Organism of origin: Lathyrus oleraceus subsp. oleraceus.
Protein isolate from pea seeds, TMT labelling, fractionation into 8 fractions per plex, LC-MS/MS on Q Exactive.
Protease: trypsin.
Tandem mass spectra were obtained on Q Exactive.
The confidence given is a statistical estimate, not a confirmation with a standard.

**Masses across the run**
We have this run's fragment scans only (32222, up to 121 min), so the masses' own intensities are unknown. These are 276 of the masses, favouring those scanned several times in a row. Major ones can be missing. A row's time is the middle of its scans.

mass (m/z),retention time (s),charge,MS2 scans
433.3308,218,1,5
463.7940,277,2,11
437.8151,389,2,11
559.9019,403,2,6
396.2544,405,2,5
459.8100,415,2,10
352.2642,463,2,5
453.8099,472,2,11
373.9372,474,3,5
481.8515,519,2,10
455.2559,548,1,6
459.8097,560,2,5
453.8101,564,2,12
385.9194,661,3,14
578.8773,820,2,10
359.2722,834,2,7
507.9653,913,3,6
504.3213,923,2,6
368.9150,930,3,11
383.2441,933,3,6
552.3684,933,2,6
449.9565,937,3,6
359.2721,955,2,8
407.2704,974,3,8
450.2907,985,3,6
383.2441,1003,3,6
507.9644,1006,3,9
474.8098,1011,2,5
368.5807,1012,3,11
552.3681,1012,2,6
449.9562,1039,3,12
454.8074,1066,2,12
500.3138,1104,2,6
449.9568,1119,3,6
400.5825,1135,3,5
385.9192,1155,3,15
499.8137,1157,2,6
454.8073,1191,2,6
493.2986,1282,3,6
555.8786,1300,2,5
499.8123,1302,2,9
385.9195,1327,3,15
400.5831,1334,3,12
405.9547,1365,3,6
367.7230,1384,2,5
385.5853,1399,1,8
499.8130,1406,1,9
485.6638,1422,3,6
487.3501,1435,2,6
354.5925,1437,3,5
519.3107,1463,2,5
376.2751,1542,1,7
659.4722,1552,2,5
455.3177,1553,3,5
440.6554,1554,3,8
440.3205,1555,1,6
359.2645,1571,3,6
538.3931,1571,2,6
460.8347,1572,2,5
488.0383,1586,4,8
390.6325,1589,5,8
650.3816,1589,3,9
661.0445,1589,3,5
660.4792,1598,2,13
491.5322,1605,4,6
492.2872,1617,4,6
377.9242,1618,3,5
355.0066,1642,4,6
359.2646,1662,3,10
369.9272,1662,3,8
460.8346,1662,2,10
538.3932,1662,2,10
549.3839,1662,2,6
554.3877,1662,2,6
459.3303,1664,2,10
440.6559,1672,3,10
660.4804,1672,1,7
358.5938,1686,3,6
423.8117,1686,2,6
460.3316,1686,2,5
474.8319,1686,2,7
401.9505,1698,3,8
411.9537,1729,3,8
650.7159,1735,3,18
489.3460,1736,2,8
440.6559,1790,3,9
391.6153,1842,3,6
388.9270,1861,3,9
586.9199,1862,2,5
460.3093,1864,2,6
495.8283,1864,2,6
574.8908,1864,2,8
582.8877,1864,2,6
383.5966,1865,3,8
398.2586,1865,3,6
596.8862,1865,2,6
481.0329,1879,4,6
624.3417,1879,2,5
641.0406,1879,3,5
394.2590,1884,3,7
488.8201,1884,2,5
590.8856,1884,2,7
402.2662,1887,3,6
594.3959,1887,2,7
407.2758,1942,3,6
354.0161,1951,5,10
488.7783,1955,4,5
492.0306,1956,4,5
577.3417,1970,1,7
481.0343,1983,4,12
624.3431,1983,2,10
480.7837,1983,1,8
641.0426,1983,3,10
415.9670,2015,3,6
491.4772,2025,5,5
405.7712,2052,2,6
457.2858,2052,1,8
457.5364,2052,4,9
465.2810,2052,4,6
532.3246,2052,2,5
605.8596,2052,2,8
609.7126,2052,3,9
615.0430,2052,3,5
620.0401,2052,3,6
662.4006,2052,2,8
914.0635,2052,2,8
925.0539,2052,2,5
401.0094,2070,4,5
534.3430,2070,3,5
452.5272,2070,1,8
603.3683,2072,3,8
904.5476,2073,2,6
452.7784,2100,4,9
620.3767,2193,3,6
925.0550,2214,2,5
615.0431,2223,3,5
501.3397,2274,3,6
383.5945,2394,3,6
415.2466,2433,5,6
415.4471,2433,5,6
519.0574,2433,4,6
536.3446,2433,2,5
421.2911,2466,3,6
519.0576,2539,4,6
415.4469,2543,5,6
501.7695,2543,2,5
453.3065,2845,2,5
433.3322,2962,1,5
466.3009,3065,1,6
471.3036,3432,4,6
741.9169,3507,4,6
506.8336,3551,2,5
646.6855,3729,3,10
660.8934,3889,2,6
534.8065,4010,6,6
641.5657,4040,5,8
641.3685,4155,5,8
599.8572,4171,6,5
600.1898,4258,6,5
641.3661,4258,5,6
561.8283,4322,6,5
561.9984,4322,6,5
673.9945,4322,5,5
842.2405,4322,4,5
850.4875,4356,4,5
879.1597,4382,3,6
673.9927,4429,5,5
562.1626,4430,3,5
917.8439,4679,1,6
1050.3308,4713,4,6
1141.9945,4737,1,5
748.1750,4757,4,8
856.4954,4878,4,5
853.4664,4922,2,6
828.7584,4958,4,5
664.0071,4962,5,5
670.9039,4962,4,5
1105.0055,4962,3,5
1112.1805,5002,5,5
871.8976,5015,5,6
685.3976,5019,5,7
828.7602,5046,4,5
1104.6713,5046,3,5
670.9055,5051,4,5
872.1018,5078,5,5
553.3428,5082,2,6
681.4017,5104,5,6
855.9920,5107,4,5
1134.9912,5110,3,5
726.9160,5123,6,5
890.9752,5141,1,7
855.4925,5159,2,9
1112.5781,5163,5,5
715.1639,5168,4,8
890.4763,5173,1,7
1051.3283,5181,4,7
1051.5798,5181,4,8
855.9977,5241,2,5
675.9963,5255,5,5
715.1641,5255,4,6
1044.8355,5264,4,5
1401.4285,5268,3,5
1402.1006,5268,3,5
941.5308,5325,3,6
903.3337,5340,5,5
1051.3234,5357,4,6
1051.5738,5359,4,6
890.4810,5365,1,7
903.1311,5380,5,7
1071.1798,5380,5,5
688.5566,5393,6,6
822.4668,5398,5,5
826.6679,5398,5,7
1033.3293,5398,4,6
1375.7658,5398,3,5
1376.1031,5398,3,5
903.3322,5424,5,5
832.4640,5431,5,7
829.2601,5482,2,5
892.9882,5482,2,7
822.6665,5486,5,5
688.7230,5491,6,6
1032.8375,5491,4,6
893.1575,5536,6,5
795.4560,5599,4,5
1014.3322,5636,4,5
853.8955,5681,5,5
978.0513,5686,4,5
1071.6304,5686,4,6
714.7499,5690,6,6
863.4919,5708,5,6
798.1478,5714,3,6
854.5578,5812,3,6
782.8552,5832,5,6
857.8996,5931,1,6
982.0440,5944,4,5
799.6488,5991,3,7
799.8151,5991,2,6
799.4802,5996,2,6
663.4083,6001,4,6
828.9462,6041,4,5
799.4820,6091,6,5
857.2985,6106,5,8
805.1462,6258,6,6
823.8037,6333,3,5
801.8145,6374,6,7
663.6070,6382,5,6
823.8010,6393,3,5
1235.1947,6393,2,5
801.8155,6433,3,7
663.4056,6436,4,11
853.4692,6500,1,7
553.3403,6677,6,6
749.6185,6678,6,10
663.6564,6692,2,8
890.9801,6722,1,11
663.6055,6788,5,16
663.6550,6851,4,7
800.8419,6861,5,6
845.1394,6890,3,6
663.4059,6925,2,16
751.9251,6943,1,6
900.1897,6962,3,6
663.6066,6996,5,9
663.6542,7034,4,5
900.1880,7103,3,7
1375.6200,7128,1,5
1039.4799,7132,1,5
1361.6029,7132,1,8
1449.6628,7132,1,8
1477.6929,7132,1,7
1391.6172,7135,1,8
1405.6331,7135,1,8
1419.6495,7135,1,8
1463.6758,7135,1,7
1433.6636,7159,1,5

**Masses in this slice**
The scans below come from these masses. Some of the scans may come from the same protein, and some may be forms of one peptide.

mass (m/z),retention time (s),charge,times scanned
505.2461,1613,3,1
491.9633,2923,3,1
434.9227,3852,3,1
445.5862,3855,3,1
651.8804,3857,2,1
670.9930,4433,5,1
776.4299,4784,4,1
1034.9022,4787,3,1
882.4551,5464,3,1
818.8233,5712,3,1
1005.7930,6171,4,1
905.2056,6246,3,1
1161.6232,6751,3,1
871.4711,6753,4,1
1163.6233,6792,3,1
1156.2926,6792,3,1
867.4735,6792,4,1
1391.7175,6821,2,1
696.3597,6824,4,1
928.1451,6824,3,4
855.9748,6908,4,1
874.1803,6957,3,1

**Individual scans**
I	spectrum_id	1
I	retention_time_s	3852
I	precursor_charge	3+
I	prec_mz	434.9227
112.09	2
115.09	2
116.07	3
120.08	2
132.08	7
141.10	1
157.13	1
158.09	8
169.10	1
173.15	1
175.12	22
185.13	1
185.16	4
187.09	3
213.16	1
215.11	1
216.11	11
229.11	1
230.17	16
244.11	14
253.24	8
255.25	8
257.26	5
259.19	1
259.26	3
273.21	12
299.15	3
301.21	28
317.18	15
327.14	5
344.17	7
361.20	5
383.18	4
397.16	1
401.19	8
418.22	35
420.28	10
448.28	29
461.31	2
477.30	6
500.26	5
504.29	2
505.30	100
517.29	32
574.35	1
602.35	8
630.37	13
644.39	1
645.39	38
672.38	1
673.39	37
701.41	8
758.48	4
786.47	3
Marked peaks:
112.09 imm(R-NH3)
120.08 imm(F)
141.10 int PA-CO
157.13 int AL-CO
158.09 y1-NH3+
169.10 int PA
175.12 y1+
185.13 int AL
185.16 int LV-CO
213.16 int LV
216.11 int GW-CO
230.17 intact tag
244.11 int GW
273.21 a1+
301.21 b1+
344.17 y2-NH3+
361.20 y2+
401.19 y3-NH3+
418.22 y3+
420.28 a2+
448.28 b2+
477.30 a3+
500.26 y4-NH3+
505.30 b3+
517.29 y4+
574.35 a4+
602.35 b4+
630.37 y5+
645.39 a5+
673.39 b5+
701.41 y6+
758.48 a6+
786.47 b6+
Match: (tmt)-AFGPALVGWR - 0.99

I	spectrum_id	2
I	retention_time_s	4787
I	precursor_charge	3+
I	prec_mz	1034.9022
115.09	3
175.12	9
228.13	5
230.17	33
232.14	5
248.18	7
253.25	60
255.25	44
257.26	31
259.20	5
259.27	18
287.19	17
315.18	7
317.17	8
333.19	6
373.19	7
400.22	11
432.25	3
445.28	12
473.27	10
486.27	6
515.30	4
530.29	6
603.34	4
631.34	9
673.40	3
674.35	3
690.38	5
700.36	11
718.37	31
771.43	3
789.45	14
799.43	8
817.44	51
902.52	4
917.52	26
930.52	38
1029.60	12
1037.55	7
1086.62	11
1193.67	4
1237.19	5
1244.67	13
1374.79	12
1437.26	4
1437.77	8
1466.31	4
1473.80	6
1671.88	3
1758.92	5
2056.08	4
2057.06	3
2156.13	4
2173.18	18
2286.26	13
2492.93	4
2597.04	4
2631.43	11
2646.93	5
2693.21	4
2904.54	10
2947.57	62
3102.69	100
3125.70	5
Marked peaks:
175.12 y1+
228.13 int GVA
230.17 intact tag
232.14 y2+
259.20 a1+
287.19 b1+
315.18 y3-H2O+
333.19 y3+
373.19 int PFQ
432.25 y4+
445.28 a2+
473.27 b2+
486.27 int PFQL
530.29 b3+
603.34 a4+
631.34 b4+
673.40 y6+
690.38 a5+
700.36 b5-H2O+
718.37 b5+
789.45 a6+
799.43 b6-H2O+
817.44 b6+
902.52 a7+
917.52 y8+
930.52 b7+
1029.60 b8+
1037.55 y20++
1086.62 b9+
1244.67 y11-NH3+
1374.79 y12+
1671.88 y15-NH3+
1758.92 y16-NH3+
2056.08 y20-H2O+
2057.06 y20-NH3+
2156.13 y21-NH3+
2173.18 y21+
2286.26 y22+
3102.69 precursor+
Match: (tmt)-GWGTSVIVGVAASGQEISTRPFQLVTGR - 0.99

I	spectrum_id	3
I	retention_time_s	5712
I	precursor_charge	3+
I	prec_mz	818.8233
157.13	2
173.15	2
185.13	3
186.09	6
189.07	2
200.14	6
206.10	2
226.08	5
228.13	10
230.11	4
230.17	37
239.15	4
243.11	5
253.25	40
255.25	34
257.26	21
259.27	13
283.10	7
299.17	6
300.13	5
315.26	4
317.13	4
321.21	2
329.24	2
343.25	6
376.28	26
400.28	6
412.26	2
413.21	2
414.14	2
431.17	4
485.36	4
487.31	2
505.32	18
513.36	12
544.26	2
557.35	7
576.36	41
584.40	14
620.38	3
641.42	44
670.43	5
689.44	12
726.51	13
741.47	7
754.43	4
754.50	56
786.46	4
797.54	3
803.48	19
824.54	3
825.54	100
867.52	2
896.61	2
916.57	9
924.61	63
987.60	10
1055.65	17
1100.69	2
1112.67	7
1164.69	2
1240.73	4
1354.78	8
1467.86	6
Marked peaks:
157.13 int LA-CO
185.13 int LA
186.09 int GQ
189.07 int MG
200.14 int NL-CO
228.13 int NL
230.17 intact tag
243.11 int QN
299.17 int NLA
300.13 int GQN
315.26 a1+
317.13 int MGQ
343.25 b1+
376.28 y1+
400.28 b2+
412.26 int NLAL
413.21 int GQNL
431.17 int MGQN
485.36 a3+
487.31 y2-H2O+
505.32 y2+
513.36 b3+
576.36 y3+
584.40 b4+
641.42 b5+
689.44 y4+
726.51 a6+
754.50 b6+
786.46 y5-NH3+
797.54 a7+
803.48 y5+
825.54 b7+
896.61 a8+
916.57 y6+
924.61 b8+
987.60 y7+
1055.65 b9+
1100.69 y8+
1112.67 b10+
1240.73 b11+
1354.78 b12+
1467.86 b13+
Match: (tmt)-IGLAGLAVMGQNLALNIAEK(tmt) - 0.99

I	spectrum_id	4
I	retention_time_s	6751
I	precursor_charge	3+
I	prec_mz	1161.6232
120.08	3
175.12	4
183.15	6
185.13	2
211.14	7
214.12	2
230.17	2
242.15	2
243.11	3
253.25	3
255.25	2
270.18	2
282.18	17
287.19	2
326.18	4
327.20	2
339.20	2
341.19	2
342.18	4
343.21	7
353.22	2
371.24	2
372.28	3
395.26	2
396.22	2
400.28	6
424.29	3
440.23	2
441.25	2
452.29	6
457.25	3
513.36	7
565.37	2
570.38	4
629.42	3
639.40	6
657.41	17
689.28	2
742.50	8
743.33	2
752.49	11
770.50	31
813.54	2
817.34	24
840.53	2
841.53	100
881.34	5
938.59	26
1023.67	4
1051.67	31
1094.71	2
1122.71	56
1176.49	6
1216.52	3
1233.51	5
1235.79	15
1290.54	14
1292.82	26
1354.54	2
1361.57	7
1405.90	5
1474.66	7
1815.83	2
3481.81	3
Marked peaks:
120.08 imm(F)
175.12 y1+
183.15 int PL-CO
185.13 int IA
211.14 int PL
214.12 int NV
230.17 intact tag
242.15 int AIG
243.11 int GAN
270.18 int GLV
282.18 int IAP
287.19 b1+
326.18 y3-NH3+
327.20 int NVL
342.18 int VGAN
343.21 y3+
353.22 int APLA
372.28 a2+
395.26 int IAPL
400.28 b2+
440.23 y4-NH3+
452.29 int PLAIG
457.25 y4+
513.36 b3+
565.37 int PLAIGL
570.38 b4+
629.42 a5+
639.40 b5-H2O+
657.41 b5+
689.28 y6-CH4SO+
742.50 a6+
752.49 b6-H2O+
770.50 b6+
813.54 a7+
817.34 y8-CH4SO+
841.53 b7+
881.34 y8+
938.59 b8+
1023.67 a9+
1051.67 b9+
1094.71 a10+
1122.71 b10+
1176.49 y11-CH4SO+
1233.51 y12-CH4SO+
1235.79 b11+
1290.54 y13-CH4SO+
1292.82 b12+
1354.54 y13+
1361.57 y14-CH4SO+
1405.90 b13+
1474.66 y15-CH4SO+
1815.83 y19-CH4SO+
Match: [+229.1629]-GIIGSIAPLAIGLVVGANVLAGGPFDGAC[+45.9877]M[+15.9949]NPAR - 0.90

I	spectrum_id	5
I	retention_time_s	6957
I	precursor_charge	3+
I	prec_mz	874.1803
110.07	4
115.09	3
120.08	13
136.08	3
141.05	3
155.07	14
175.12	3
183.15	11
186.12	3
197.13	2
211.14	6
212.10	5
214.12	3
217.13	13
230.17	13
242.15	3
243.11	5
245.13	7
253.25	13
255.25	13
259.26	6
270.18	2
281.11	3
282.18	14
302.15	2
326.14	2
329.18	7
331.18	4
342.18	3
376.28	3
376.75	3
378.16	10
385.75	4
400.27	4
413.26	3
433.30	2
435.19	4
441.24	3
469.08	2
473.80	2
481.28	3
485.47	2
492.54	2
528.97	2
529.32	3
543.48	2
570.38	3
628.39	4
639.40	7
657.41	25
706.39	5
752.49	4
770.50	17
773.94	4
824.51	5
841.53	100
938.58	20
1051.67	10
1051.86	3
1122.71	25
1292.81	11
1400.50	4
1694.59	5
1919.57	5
Compared with scan 4, this peptide measures about 862.33 Da lighter. Recurring here: that scan's b4+, b5+, b6+, b7+, b8+, b9+, b10+ and b12+.
Marked peaks:
120.08 imm(F)
183.15 int PL-CO
186.12 int NV-CO
211.14 int PL
212.10 int GGP
214.12 int NV
217.13 int PF-CO
230.17 intact tag
242.15 int AIG
243.11 int GAN
245.13 int PF
270.18 int GLV
281.11 y2+
282.18 int IAP
302.15 int GPF
329.18 int GSIA
342.18 int VGAN
378.16 y3+
400.27 b2+
435.19 y4+
570.38 b4+
639.40 b5-H2O+
657.41 b5+
752.49 b6-H2O+
770.50 b6+
841.53 b7+
938.58 b8+
1051.67 b9+
1122.71 b10+
1292.81 b12+
Match: (tmt)-GIIGSIAPLAIGLVVGANVLAGGPFD - 0.90

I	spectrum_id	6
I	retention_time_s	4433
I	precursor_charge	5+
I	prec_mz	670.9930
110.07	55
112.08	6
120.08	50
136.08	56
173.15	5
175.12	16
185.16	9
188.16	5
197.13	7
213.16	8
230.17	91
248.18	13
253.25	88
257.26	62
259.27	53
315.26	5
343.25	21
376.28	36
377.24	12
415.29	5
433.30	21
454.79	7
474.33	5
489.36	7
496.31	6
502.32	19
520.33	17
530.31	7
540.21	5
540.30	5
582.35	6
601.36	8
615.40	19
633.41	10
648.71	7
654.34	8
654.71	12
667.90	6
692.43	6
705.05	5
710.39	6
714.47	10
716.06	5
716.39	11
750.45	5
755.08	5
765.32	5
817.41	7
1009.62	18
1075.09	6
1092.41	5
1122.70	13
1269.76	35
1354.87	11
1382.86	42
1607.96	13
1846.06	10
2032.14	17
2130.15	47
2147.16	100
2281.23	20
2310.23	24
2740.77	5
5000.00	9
Marked peaks:
110.07 imm(H)
120.08 imm(F)
185.16 int LV-CO
213.16 int LV
230.17 intact tag
376.28 y1+
415.29 y2-H2O+
433.30 y2+
454.79 b4++
496.31 b5-H2O++
502.32 y3-H2O+
520.33 y3+
582.35 b11+++
615.40 y4-H2O+
633.41 y4+
714.47 y5-H2O+
716.39 b15+++
1009.62 b5+
1122.70 b6+
1269.76 b7+
1354.87 a8+
1382.86 b8+
1607.96 b10+
1846.06 b12+
2032.14 b14+
2130.15 b15-NH3+
2147.16 b15+
Match: (tmt)-SK(tmt)PHTLFLPQHTDADFILVVLSGK(tmt) - 0.75

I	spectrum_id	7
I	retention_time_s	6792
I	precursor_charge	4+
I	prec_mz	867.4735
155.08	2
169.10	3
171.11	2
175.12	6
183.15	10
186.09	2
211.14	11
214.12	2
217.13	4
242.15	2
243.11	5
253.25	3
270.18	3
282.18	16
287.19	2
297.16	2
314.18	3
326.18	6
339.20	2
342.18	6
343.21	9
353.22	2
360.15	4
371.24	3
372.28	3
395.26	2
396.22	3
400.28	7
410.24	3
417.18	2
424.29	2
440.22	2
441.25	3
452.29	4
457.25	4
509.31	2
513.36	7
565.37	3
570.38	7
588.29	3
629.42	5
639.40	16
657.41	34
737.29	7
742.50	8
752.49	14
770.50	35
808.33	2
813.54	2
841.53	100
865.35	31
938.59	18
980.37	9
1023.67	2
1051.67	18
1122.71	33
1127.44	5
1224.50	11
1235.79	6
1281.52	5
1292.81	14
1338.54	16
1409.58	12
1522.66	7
Compared with scan 4, this peptide measures about 15.98 Da lighter. The peaks in common include scan 4's b8+, b9+, b10+, b11+, b12+, y1+, y3+ and y4+. Shifted by that mass: scan 4's y8+ to 865.35, y13+ to 1338.54.
Marked peaks:
155.08 int GP
169.10 int AP
171.11 int IG
175.12 y1+
183.15 int PL-CO
186.09 int AN
211.14 int PL
214.12 int NV
242.15 int AIG
243.11 int GAN
270.18 int GLV
282.18 int IAP
287.19 b1+
326.18 y3-NH3+
342.18 int VGAN
343.21 y3+
353.22 int APLA
360.15 int PFD
372.28 a2+
395.26 int IAPL
400.28 b2+
417.18 int GPFD
440.22 y4-NH3+
452.29 int PLAIG
457.25 y4+
513.36 b3+
565.37 int PLAIGL
570.38 b4+
588.29 y5+
629.42 a5+
639.40 b5-H2O+
657.41 b5+
737.29 y6+
742.50 a6+
752.49 b6-H2O+
770.50 b6+
808.33 y7+
813.54 a7+
841.53 b7+
865.35 y8+
938.59 b8+
980.37 y9+
1023.67 a9+
1051.67 b9+
1122.71 b10+
1127.44 y10+
1224.50 y11+
1235.79 b11+
1281.52 y12+
1292.81 b12+
1338.54 y13+
1409.58 y14+
1522.66 y15+
Match: [+229.1629]-GIIGSIAPLAIGLVVGANVLAGGPFDGAC[+45.9877]MNPAR - 0.90

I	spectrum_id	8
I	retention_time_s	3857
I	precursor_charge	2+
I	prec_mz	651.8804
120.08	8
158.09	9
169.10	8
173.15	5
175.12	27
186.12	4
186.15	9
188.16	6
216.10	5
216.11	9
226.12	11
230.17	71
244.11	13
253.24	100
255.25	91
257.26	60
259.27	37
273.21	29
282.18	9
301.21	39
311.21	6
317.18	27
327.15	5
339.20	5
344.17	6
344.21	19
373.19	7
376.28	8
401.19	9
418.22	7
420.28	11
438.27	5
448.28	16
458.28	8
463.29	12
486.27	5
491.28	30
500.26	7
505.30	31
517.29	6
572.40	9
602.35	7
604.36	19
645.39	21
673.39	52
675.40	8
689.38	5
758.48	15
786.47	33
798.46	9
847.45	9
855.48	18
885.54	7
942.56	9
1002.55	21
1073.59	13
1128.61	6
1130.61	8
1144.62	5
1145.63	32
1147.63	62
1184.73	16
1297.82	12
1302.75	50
The same neutral mass as scan 1, in a different charge state and at about the same time. Recurring here: scan 1's b2+, b3+, b4+, b5+, b6+, y1+, y3+ and y4+.
Marked peaks:
120.08 imm(F)
158.09 y1-NH3+
175.12 y1+
226.12 int GPA
230.17 intact tag
273.21 a1+
282.18 int PAL
301.21 b1+
339.20 int GPAL
344.17 y2-NH3+
373.19 int FGPA
401.19 y3-NH3+
418.22 y3+
420.28 a2+
438.27 int PALVG
448.28 b2+
500.26 y4-NH3+
505.30 b3+
517.29 y4+
602.35 b4+
645.39 a5+
673.39 b5+
758.48 a6+
786.47 b6+
798.46 y7+
855.48 y8+
885.54 b7+
942.56 b8+
1002.55 y9+
1302.75 precursor+
Match: (tmt)-AFGPALVGWR - 0.99
Probable co-eluting peptide: (tmt)-NFLAGDEDNVISQIQRPVK(tmt) [z=4] - y1+ 376.28, b2+ 491.28, y3+ 572.40, b3+ 604.36, b4+ 675.40, b6+ 847.45, y8+ 1184.73, y9+ 1297.82

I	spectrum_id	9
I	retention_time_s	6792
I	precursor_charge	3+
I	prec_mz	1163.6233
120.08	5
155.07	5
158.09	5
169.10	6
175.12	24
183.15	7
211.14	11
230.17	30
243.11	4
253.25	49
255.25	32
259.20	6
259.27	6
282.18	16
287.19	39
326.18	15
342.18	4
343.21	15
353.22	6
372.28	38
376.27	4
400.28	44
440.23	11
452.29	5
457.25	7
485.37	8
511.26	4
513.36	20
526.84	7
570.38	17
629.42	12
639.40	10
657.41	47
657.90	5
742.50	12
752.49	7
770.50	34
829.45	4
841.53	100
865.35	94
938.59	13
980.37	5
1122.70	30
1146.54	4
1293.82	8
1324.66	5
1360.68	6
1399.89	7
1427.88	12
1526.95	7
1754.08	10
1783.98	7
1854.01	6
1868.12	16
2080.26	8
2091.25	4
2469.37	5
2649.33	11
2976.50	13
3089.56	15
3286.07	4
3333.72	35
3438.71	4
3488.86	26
Marked peaks: -
Match: no peptide assigned

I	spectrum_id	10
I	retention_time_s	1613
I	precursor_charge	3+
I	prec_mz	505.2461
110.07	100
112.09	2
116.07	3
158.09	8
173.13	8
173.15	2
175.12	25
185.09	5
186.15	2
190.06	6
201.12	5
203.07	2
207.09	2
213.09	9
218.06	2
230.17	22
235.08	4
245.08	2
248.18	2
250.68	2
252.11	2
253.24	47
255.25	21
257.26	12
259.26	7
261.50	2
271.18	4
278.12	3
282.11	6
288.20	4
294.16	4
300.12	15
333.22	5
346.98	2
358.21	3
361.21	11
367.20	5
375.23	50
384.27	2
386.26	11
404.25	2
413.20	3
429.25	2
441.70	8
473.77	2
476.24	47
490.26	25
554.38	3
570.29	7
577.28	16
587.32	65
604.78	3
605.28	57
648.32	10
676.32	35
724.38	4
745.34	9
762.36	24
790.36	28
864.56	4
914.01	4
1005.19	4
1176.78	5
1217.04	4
Marked peaks:
110.07 imm(H)
112.09 imm(R-NH3)
158.09 y1-NH3+
173.13 int SI-CO
175.12 y1+
185.09 int PD-CO
201.12 int SI
203.07 int DS
213.09 int PD
230.17 intact tag
245.08 int DE
252.11 int NH
271.18 y2-NH3+
282.11 int PDS-H2O
288.20 y2+
294.16 y5++
300.12 int PDS
333.22 a1+
358.21 y3-NH3+
361.21 b1+
375.23 y3+
413.20 int PDSI
476.24 b2+
490.26 y4+
570.29 y5-NH3+
577.28 a3+
587.32 y5+
605.28 b3+
648.32 a4+
676.32 b4+
724.38 y6+
762.36 a5+
790.36 b5+
Match: (tmt)-MDEANHPDSIR - 0.99

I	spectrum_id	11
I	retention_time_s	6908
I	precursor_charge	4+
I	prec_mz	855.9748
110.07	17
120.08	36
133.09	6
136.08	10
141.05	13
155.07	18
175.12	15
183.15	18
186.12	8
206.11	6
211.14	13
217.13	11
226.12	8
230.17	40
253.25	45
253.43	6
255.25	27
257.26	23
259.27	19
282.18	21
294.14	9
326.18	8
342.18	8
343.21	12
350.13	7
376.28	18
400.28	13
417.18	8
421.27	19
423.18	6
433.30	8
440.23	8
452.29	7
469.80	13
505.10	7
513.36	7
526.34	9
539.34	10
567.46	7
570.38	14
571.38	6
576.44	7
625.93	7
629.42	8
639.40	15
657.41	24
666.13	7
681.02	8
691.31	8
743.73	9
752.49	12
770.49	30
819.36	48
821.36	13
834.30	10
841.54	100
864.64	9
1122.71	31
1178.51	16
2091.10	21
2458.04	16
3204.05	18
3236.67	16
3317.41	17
Against scan 7, this peptide measures about 45.99 Da lighter. Recurring here: scan 7's b3+, b4+, b5+, b6+, b7+, b10+, y1+ and y3+. Moved by the same mass: that scan's y6+ to 691.31, y8+ to 819.36, y11+ to 1178.51.
Marked peaks:
120.08 imm(F)
175.12 y1+
230.17 intact tag
282.18 int IAP
326.18 y3-NH3+
342.18 int VGAN
343.21 y3+
400.28 b2+
417.18 int GPFD
440.23 y4-NH3+
452.29 int PLAIG
513.36 b3+
570.38 b4+
629.42 a5+
639.40 b5-H2O+
657.41 b5+
691.31 y6+
752.49 b6-H2O+
770.49 b6+
819.36 y8+
841.54 b7+
1122.71 b10+
1178.51 y11+
Match: [+229.1629]-GIIGSIAPLAIGLVVGANVLAGGPFDGACMNPAR - 0.90

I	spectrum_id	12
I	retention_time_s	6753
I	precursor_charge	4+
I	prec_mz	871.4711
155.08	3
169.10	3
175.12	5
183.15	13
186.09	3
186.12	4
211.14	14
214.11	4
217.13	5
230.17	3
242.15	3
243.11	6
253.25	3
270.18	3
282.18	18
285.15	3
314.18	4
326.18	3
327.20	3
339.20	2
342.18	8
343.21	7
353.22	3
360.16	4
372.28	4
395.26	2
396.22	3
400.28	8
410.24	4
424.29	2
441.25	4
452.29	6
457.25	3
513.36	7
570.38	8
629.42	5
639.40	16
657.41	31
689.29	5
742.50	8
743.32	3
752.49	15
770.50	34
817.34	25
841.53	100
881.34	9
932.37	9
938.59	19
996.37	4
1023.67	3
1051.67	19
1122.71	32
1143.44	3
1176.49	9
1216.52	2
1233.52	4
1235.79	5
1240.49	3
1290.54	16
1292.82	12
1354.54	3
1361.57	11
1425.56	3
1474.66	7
The same neutral mass as scan 4, at another charge and at about the same time. Recurring here: scan 4's b10+, b11+, b12+, y1+, y3+, y4+, y8+ and y13+.
Marked peaks:
155.08 int GP
169.10 int AP
175.12 y1+
183.15 int PL-CO
186.09 int AN
211.14 int PL
230.17 intact tag
242.15 int AIG
243.11 int GAN
270.18 int GLV
282.18 int IAP
285.15 int ANV
326.18 y3-NH3+
327.20 int NVL
342.18 int VGAN
343.21 y3+
353.22 int APLA
360.16 int PFD
372.28 a2+
395.26 int IAPL
400.28 b2+
452.29 int PLAIG
457.25 y4+
513.36 b3+
570.38 b4+
629.42 a5+
639.40 b5-H2O+
657.41 b5+
689.29 y6-CH4SO+
742.50 a6+
752.49 b6-H2O+
770.50 b6+
817.34 y8-CH4SO+
841.53 b7+
881.34 y8+
932.37 y9-CH4SO+
938.59 b8+
996.37 y9+
1023.67 a9+
1051.67 b9+
1122.71 b10+
1143.44 y10+
1176.49 y11-CH4SO+
1233.52 y12-CH4SO+
1235.79 b11+
1240.49 y11+
1290.54 y13-CH4SO+
1292.82 b12+
1354.54 y13+
1361.57 y14-CH4SO+
1425.56 y14+
1474.66 y15-CH4SO+
Match: [+229.1629]-GIIGSIAPLAIGLVVGANVLAGGPFDGAC[+45.9877]M[+15.9949]NPAR - 0.90

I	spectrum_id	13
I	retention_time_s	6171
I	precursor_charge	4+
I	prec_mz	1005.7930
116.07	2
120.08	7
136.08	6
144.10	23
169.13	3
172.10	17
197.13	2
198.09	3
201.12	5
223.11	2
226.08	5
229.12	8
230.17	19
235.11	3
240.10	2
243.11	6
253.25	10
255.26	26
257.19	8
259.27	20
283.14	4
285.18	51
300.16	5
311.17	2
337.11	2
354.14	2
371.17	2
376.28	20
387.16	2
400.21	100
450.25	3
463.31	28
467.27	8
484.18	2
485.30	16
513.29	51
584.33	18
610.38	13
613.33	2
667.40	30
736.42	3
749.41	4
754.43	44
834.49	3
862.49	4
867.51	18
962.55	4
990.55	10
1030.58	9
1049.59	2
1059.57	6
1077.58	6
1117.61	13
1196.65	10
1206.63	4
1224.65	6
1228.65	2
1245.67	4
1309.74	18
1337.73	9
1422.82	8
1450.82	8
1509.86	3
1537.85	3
Marked peaks:
120.08 imm(F)
230.17 intact tag
376.28 y1+
1077.58 y18++
1196.65 b8+
1206.63 y9-H2O+
1224.65 y9+
1309.74 b9+
1337.73 y10+
1422.82 b10+
1450.82 y11+
1537.85 y12+
Match: [+229.1629]-M[+15.9949]HFDLPLPLLFLPSAHSHSPSIIASEIC[+45.9877]ISVK[+229.1629] - 0.65

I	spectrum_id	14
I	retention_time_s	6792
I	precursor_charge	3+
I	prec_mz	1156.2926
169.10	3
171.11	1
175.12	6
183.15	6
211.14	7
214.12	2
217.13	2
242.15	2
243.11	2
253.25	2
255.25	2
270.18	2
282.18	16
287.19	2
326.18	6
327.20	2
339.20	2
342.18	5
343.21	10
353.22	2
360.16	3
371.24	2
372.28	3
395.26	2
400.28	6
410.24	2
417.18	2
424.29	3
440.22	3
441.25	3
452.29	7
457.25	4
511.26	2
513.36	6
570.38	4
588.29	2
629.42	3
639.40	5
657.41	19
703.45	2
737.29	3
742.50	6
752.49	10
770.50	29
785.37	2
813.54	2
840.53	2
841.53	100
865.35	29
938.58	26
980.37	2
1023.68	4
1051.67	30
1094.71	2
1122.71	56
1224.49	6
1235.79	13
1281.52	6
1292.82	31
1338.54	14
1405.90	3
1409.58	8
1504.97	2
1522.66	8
The same neutral mass as scan 7, at another charge and at about the same time. The peaks in common include scan 7's y6+, y8+, y9+, y11+, y12+, y13+, y14+ and y15+.
Marked peaks:
169.10 int AP
171.11 int IG
175.12 y1+
183.15 int PL-CO
211.14 int PL
214.12 int NV
242.15 int AIG
243.11 int GAN
270.18 int GLV
282.18 int IAP
287.19 b1+
326.18 y3-NH3+
327.20 int NVL
342.18 int VGAN
343.21 y3+
353.22 int APLA
360.16 int PFD
372.28 a2+
395.26 int IAPL
400.28 b2+
417.18 int GPFD
440.22 y4-NH3+
452.29 int PLAIG
457.25 y4+
513.36 b3+
570.38 b4+
588.29 y5+
629.42 a5+
639.40 b5-H2O+
657.41 b5+
737.29 y6+
742.50 a6+
752.49 b6-H2O+
770.50 b6+
813.54 a7+
841.53 b7+
865.35 y8+
938.58 b8+
980.37 y9+
1023.68 a9+
1051.67 b9+
1094.71 a10+
1122.71 b10+
1224.49 y11+
1235.79 b11+
1281.52 y12+
1292.82 b12+
1338.54 y13+
1405.90 b13+
1409.58 y14+
1504.97 b14+
1522.66 y15+
Match: [+229.1629]-GIIGSIAPLAIGLVVGANVLAGGPFDGAC[+45.9877]MNPAR - 0.90

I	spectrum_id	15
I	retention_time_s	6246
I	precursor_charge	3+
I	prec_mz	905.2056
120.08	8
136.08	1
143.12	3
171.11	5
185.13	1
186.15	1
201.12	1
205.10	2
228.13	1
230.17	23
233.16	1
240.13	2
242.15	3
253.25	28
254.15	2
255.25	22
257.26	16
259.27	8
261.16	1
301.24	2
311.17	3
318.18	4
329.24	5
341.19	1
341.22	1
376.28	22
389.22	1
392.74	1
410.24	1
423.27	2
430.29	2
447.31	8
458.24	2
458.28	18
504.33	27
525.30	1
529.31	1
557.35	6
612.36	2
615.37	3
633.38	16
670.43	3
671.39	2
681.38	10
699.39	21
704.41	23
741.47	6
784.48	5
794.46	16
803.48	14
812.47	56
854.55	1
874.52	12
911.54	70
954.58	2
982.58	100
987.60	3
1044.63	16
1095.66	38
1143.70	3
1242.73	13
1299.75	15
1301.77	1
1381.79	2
Marked peaks:
120.08 imm(F)
143.12 int VA-CO
171.11 int VA
185.13 int AI
201.12 int SI
205.10 int FG
228.13 int GLG
230.17 intact tag
233.16 int IF-CO
242.15 int GLA
261.16 int IF
301.24 a1+
318.18 int IFG
329.24 b1+
341.22 int VGLA
376.28 y1+
389.22 int AIFG
430.29 a2+
447.31 y2+
458.28 b2+
504.33 y3+
525.30 int PGSIVA
612.36 b4+
615.37 y4-H2O+
633.38 y4+
681.38 b5-H2O+
699.39 b5+
704.41 y5+
784.48 a6+
794.46 b6-H2O+
803.48 y6+
812.47 b6+
874.52 y7+
911.54 b7+
954.58 a8+
982.58 b8+
987.60 y8+
1044.63 y9+
1095.66 b9+
1143.70 y10+
1242.73 b10+
1299.75 b11+
1301.77 y12+
Match: (tmt)-VEPGSIVAIFGLGTVGLAVAEGAK(tmt) - 0.99

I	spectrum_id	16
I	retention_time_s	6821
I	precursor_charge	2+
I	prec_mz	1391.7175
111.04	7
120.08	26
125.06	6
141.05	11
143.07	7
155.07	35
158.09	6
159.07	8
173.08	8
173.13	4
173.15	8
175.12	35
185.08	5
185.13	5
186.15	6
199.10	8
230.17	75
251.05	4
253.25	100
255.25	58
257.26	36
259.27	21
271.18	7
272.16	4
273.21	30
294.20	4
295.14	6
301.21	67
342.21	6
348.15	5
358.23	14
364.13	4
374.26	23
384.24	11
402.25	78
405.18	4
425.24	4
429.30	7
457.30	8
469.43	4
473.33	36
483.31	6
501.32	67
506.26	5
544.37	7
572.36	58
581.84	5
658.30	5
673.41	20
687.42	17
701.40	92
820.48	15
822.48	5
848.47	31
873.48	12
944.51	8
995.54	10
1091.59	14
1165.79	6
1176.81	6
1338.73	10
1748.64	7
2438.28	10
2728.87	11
Marked peaks:
120.08 imm(F)
158.09 y1-NH3+
175.12 y1+
185.13 int AL
230.17 intact tag
251.05 int TC[+45.9877]
271.18 y2-NH3+
272.16 int TVA
273.21 a1+
295.14 int FF
301.21 b1+
342.21 y3-NH3+
348.15 int AEF
364.13 int TC[+45.9877]I
374.26 a2+
384.24 b2-H2O+
402.25 b2+
405.18 int FAGE
473.33 a3+
483.31 b3-H2O+
501.32 b3+
544.37 a4+
572.36 b4+
673.41 a5+
687.42 y7+
701.40 b5+
820.48 a6+
848.47 b6+
873.48 y9+
944.51 y10+
995.54 b7+
1091.59 y11+
Match: [+229.1629]-ATVAEFFSTC[+45.9877]IFVFAGEGSALALR - 0.90

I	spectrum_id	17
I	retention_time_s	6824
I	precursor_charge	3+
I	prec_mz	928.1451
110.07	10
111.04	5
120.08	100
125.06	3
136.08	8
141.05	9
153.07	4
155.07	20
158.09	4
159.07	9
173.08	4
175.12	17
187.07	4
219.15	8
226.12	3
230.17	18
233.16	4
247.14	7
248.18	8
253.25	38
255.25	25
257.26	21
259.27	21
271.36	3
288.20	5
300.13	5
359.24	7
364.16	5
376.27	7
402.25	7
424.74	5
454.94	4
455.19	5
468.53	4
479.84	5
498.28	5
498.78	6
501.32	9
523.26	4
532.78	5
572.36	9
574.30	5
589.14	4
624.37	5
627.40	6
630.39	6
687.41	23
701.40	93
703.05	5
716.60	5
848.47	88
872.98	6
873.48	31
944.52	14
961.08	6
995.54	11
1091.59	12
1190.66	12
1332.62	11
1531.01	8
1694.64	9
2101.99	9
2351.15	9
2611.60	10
The same neutral mass as scan 16, at another charge and at about the same time. The peaks in common include scan 16's b5+, b6+, b7+, y1+, y7+, y9+, y10+ and y11+.
Marked peaks:
120.08 imm(F)
158.09 y1-NH3+
175.12 y1+
187.07 int GE
219.15 int FV-CO
230.17 intact tag
247.14 int FV
288.20 y2+
359.24 y3+
402.25 b2+
501.32 b3+
572.36 b4+
630.39 y6+
687.41 y7+
701.40 b5+
848.47 b6+
873.48 y9+
944.52 y10+
995.54 b7+
1091.59 y11+
1190.66 y12+
1332.62 b10+
Match: [+229.1629]-ATVAEFFSTC[+45.9877]IFVFAGEGSALALR - 0.90

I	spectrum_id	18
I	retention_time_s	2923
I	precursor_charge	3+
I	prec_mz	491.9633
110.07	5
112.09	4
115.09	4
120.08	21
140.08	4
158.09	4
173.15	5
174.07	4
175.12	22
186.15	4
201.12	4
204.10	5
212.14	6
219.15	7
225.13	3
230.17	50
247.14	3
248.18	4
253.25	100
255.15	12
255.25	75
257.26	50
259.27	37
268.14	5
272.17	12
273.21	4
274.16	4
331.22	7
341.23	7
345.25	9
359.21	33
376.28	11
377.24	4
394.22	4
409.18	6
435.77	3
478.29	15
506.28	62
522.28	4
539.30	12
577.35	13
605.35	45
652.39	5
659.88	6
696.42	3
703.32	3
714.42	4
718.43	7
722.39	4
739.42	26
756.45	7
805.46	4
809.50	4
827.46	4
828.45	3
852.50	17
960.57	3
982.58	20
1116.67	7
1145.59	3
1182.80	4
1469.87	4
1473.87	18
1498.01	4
Marked peaks:
112.09 imm(R-NH3)
120.08 imm(F)
158.09 y1-NH3+
175.12 y1+
230.17 intact tag
255.15 y2-NH3+
272.17 y2+
331.22 a1+
359.21 b1+
478.29 a2+
506.28 b2+
539.30 y4-NH3+
577.35 a3+
605.35 b3+
652.39 y5-NH3+
718.43 b4+
739.42 y6-NH3+
756.45 y6+
805.46 b5+
852.50 y7-NH3+
1473.87 precursor+
Match: (tmt)-EFVLSLQRPR - 0.99

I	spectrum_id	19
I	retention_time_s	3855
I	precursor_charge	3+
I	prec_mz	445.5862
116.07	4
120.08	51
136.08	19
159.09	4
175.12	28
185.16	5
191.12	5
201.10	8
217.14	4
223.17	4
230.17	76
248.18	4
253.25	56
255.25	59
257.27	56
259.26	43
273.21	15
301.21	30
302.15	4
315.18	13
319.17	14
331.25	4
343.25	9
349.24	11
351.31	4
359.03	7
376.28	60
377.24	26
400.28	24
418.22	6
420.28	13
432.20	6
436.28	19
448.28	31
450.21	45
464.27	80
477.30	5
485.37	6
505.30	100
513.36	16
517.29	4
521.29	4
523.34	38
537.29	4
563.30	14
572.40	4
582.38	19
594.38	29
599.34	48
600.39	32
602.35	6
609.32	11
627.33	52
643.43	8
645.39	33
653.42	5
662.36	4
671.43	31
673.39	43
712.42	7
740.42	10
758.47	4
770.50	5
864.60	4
Compared with scan 1, this peptide measures about 31.99 Da heavier. Recurring here: scan 1's b1+, b2+, b3+, b4+, b5+ and y1+. Moved by the same mass: scan 1's y3+ to 450.21, y5+ to 662.36.
Marked peaks:
120.08 imm(F)
159.09 imm(W)
175.12 y1+
230.17 intact tag
273.21 a1+
301.21 b1+
420.28 a2+
432.20 y3-H2O+
448.28 b2+
450.21 y3+
477.30 a3+
505.30 b3+
602.35 b4+
645.39 a5+
662.36 y5+
673.39 b5+
Match: (tmt)-AFGPALVGW(diox)R - 0.85

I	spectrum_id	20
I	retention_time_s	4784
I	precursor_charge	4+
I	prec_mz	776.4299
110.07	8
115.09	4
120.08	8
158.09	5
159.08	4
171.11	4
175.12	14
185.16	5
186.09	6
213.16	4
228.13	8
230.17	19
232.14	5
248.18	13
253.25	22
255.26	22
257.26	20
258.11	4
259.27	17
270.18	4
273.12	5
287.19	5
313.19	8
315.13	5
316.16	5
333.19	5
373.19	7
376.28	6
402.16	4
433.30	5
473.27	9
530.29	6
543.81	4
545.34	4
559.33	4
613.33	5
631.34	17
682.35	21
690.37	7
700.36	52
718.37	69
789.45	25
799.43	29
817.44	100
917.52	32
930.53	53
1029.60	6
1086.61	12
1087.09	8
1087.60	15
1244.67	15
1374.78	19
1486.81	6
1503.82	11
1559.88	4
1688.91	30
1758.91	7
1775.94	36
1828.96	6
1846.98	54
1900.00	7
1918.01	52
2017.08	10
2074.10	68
The same neutral mass as scan 2, at another charge and at about the same time. The peaks in common include that scan's b7+, b8+, b9+, y1+, y2+, y3+, y8+ and y12+.
Marked peaks:
120.08 imm(F)
158.09 y1-NH3+
159.08 int GT
171.11 int VA
175.12 y1+
185.16 int VI-CO
186.09 int GQ
213.16 int VI
228.13 int GVA
230.17 intact tag
232.14 y2+
258.11 int QE
270.18 int IVG
273.12 int SGQ
287.19 b1+
315.13 int GQE
316.16 y3-NH3+
333.19 y3+
373.19 int PFQ
402.16 int SGQE
473.27 b2+
530.29 b3+
545.34 y5+
613.33 b4-H2O+
631.34 b4+
690.37 a5+
700.36 b5-H2O+
718.37 b5+
789.45 a6+
799.43 b6-H2O+
817.44 b6+
917.52 y8+
930.53 b7+
1029.60 b8+
1086.61 b9+
1087.09 y21++
1244.67 y11-NH3+
1374.78 y12+
1486.81 y13-NH3+
1503.82 y13+
1688.91 y15+
1758.91 y16-NH3+
1775.94 y16+
1828.96 y17-H2O+
1846.98 y17+
1900.00 y18-H2O+
1918.01 y18+
2017.08 y19+
2074.10 y20+
Match: (tmt)-GWGTSVIVGVAASGQEISTRPFQLVTGR - 0.99

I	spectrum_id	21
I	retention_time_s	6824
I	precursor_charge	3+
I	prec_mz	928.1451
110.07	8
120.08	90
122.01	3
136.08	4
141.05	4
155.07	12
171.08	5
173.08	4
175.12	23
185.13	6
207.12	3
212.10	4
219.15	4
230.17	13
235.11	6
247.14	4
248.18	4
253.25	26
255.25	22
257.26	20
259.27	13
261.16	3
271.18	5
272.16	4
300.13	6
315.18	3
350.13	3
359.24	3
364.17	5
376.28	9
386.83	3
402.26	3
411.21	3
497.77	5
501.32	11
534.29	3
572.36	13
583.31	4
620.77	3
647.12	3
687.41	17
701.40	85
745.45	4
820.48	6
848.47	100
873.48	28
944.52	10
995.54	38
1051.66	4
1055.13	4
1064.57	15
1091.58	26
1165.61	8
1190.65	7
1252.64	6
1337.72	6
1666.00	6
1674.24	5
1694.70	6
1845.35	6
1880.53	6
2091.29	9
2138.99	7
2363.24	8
Same precursor as scan 17 and at about the same time. Recurring here: that scan's b7+, y1+, y3+, y7+, y9+, y10+, y11+ and y12+.
Marked peaks:
120.08 imm(F)
175.12 y1+
185.13 int AL
219.15 int FV-CO
230.17 intact tag
247.14 int FV
261.16 int IF
271.18 y2-NH3+
272.16 int TVA
359.24 y3+
402.26 b2+
501.32 b3+
572.36 b4+
687.41 y7+
701.40 b5+
820.48 a6+
848.47 b6+
873.48 y9+
944.52 y10+
995.54 b7+
1064.57 b8-H2O+
1091.58 y11+
1165.61 b9-H2O+
1190.65 y12+
1337.72 y13+
Match: [+229.1629]-ATVAEFFSTC[+45.9877]IFVFAGEGSALALR - 0.90

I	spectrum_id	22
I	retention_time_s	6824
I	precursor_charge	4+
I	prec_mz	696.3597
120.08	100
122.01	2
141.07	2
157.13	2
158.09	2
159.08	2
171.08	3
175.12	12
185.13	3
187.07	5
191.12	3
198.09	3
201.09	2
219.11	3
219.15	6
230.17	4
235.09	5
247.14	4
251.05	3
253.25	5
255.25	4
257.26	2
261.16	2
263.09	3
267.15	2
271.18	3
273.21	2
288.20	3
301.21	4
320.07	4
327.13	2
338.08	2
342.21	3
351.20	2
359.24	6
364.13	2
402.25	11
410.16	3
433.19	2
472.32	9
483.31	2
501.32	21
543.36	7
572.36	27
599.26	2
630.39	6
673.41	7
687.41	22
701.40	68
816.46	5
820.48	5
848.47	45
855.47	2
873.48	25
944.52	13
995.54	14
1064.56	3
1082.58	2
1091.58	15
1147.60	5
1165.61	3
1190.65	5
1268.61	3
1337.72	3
The same neutral mass as scan 17, in a different charge state and at about the same time. Shared peaks include scan 17's y2+, y3+, y6+, y7+, y9+, y10+, y11+ and y12+.
Marked peaks:
120.08 imm(F)
141.07 int SA-H2O
157.13 int AL-CO
158.09 y1-NH3+
159.08 int SA
175.12 y1+
185.13 int AL
187.07 int GE
191.12 int FA-CO
201.09 int AE
219.11 int FA
219.15 int FV-CO
230.17 intact tag
235.09 int C[+45.9877]I-CO
247.14 int FV
251.05 int TC[+45.9877]
261.16 int IF
263.09 int C[+45.9877]I
271.18 y2-NH3+
273.21 a1+
288.20 y2+
301.21 b1+
320.07 int STC[+45.9877]-H2O
338.08 int STC[+45.9877]
342.21 y3-NH3+
359.24 y3+
364.13 int TC[+45.9877]I
402.25 b2+
410.16 int C[+45.9877]IF
472.32 y4+
483.31 b3-H2O+
501.32 b3+
543.36 y5+
572.36 b4+
630.39 y6+
673.41 a5+
687.41 y7+
701.40 b5+
816.46 y8+
820.48 a6+
848.47 b6+
855.47 y9-H2O+
873.48 y9+
944.52 y10+
995.54 b7+
1064.56 b8-H2O+
1082.58 b8+
1091.58 y11+
1165.61 b9-H2O+
1190.65 y12+
1337.72 y13+
Match: [+229.1629]-ATVAEFFSTC[+45.9877]IFVFAGEGSALALR - 0.90

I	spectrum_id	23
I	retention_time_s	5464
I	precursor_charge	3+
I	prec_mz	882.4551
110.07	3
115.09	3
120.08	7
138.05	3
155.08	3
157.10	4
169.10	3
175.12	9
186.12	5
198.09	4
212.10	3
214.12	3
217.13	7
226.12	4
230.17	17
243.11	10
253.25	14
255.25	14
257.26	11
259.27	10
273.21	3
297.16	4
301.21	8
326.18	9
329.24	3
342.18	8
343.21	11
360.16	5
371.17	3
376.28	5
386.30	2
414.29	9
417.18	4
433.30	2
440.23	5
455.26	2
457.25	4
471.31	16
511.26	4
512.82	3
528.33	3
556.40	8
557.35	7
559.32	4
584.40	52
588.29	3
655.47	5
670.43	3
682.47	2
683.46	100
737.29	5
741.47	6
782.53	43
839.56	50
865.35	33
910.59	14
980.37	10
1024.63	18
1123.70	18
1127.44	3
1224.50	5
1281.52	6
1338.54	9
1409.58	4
Against scan 14, the neutral mass is about 821.51 Da lighter. The peaks in common include that scan's y5+, y6+, y8+, y9+, y11+, y12+, y13+ and y14+. Shifted by that mass: scan 14's b11+ to 414.29 (b2+ here), b12+ to 471.31 (b3+ here), b13+ to 584.40 (b4+ here), b14+ to 683.46 (b5+ here).
Marked peaks:
120.08 imm(F)
155.08 int GP
157.10 int VG
169.10 int PA
175.12 y1+
186.12 int NV-CO
212.10 int NP
214.12 int NV
230.17 intact tag
243.11 int GAN
273.21 a1+
301.21 b1+
326.18 y3-NH3+
342.18 int VGAN
343.21 y3+
360.16 int PFD
386.30 a2+
414.29 b2+
417.18 int GPFD
440.23 y4-NH3+
457.25 y4+
471.31 b3+
556.40 a4+
584.40 b4+
588.29 y5+
655.47 a5+
683.46 b5+
737.29 y6+
782.53 b6+
839.56 b7+
865.35 y8+
910.59 b8+
980.37 y9+
1024.63 b9+
1123.70 b10+
1127.44 y10+
1224.50 y11+
1281.52 y12+
1338.54 y13+
1409.58 y14+
Match: [+229.1629]-AIGLVVGANVLAGGPFDGAC[+45.9877]MNPAR - 0.90

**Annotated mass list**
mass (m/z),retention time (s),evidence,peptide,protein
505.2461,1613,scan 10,(tmt)-MDEANHPDSIR,Probable aquaporin TIP-type (A0A9D4W353)
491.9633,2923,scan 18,(tmt)-EFVLSLQRPR,"6-phosphogluconate dehydrogenase, decarboxylating (A0A9D4VGJ8)"
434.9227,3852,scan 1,(tmt)-AFGPALVGWR,Probable aquaporin TIP-type (A0A9D4W353)
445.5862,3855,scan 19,(tmt)-AFGPALVGW(diox)R,Probable aquaporin TIP-type (A0A9D4W353)
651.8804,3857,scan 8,(tmt)-AFGPALVGWR,Probable aquaporin TIP-type (A0A9D4W353)
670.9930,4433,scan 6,(tmt)-SK(tmt)PHTLFLPQHTDADFILVVLSGK(tmt) (uncertain),-
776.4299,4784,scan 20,(tmt)-GWGTSVIVGVAASGQEISTRPFQLVTGR,Alcohol dehydrogenase class-3 (P80572)
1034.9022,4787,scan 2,(tmt)-GWGTSVIVGVAASGQEISTRPFQLVTGR,Alcohol dehydrogenase class-3 (P80572)
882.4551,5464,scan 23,[+229.1629]-AIGLVVGANVLAGGPFDGAC[+45.9877]MNPAR,Probable aquaporin TIP-type (A0A9D4W353)
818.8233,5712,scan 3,(tmt)-IGLAGLAVMGQNLALNIAEK(tmt),"6-phosphogluconate dehydrogenase, decarboxylating (A0A9D4VGJ8)"
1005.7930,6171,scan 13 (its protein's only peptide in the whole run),[+229.1629]-M[+15.9949]HFDLPLPLLFLPSAHSHSPSIIASEIC[+45.9877]ISVK[+229.1629] (uncertain),"Lipid droplet-associated hydrolase (A0A9D4XQP7), if the peptide is right (rests on one peptide)"
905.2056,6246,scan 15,(tmt)-VEPGSIVAIFGLGTVGLAVAEGAK(tmt),Alcohol dehydrogenase class-3 (P80572)
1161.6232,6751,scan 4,[+229.1629]-GIIGSIAPLAIGLVVGANVLAGGPFDGAC[+45.9877]M[+15.9949]NPAR,Probable aquaporin TIP-type (A0A9D4W353)
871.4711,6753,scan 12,[+229.1629]-GIIGSIAPLAIGLVVGANVLAGGPFDGAC[+45.9877]M[+15.9949]NPAR,Probable aquaporin TIP-type (A0A9D4W353)
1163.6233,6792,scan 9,not assigned,-
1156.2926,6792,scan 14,[+229.1629]-GIIGSIAPLAIGLVVGANVLAGGPFDGAC[+45.9877]MNPAR,Probable aquaporin TIP-type (A0A9D4W353)
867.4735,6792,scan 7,[+229.1629]-GIIGSIAPLAIGLVVGANVLAGGPFDGAC[+45.9877]MNPAR,Probable aquaporin TIP-type (A0A9D4W353)
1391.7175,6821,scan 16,[+229.1629]-ATVAEFFSTC[+45.9877]IFVFAGEGSALALR,Probable aquaporin TIP-type (A0A9D4W353)
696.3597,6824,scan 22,[+229.1629]-ATVAEFFSTC[+45.9877]IFVFAGEGSALALR,Probable aquaporin TIP-type (A0A9D4W353)
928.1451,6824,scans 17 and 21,[+229.1629]-ATVAEFFSTC[+45.9877]IFVFAGEGSALALR,Probable aquaporin TIP-type (A0A9D4W353)
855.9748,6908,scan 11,[+229.1629]-GIIGSIAPLAIGLVVGANVLAGGPFDGACMNPAR,Probable aquaporin TIP-type (A0A9D4W353)
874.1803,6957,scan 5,(tmt)-GIIGSIAPLAIGLVVGANVLAGGPFD,Probable aquaporin TIP-type (A0A9D4W353)

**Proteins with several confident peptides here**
- Scans 1, 4, 5, 7, 8, 10, 11, 12, 14, 16, 17, 19, 21, 22 and 23: 6 peptides of Probable aquaporin TIP-type (KIW84_061473, A0A9D4W353). These scans cover residues 11-45 and 169-212 of its 259 residues.
- Scans 2, 15 and 20: 2 peptides of Alcohol dehydrogenase class-3 (P80572). These scans cover residues 191-214 and 287-314 of its 378 residues.
- Scans 3 and 18: 2 peptides of 6-phosphogluconate dehydrogenase, decarboxylating (KIW84_070766, A0A9D4VGJ8). These scans cover residues 9-28 and 65-74 of its 492 residues.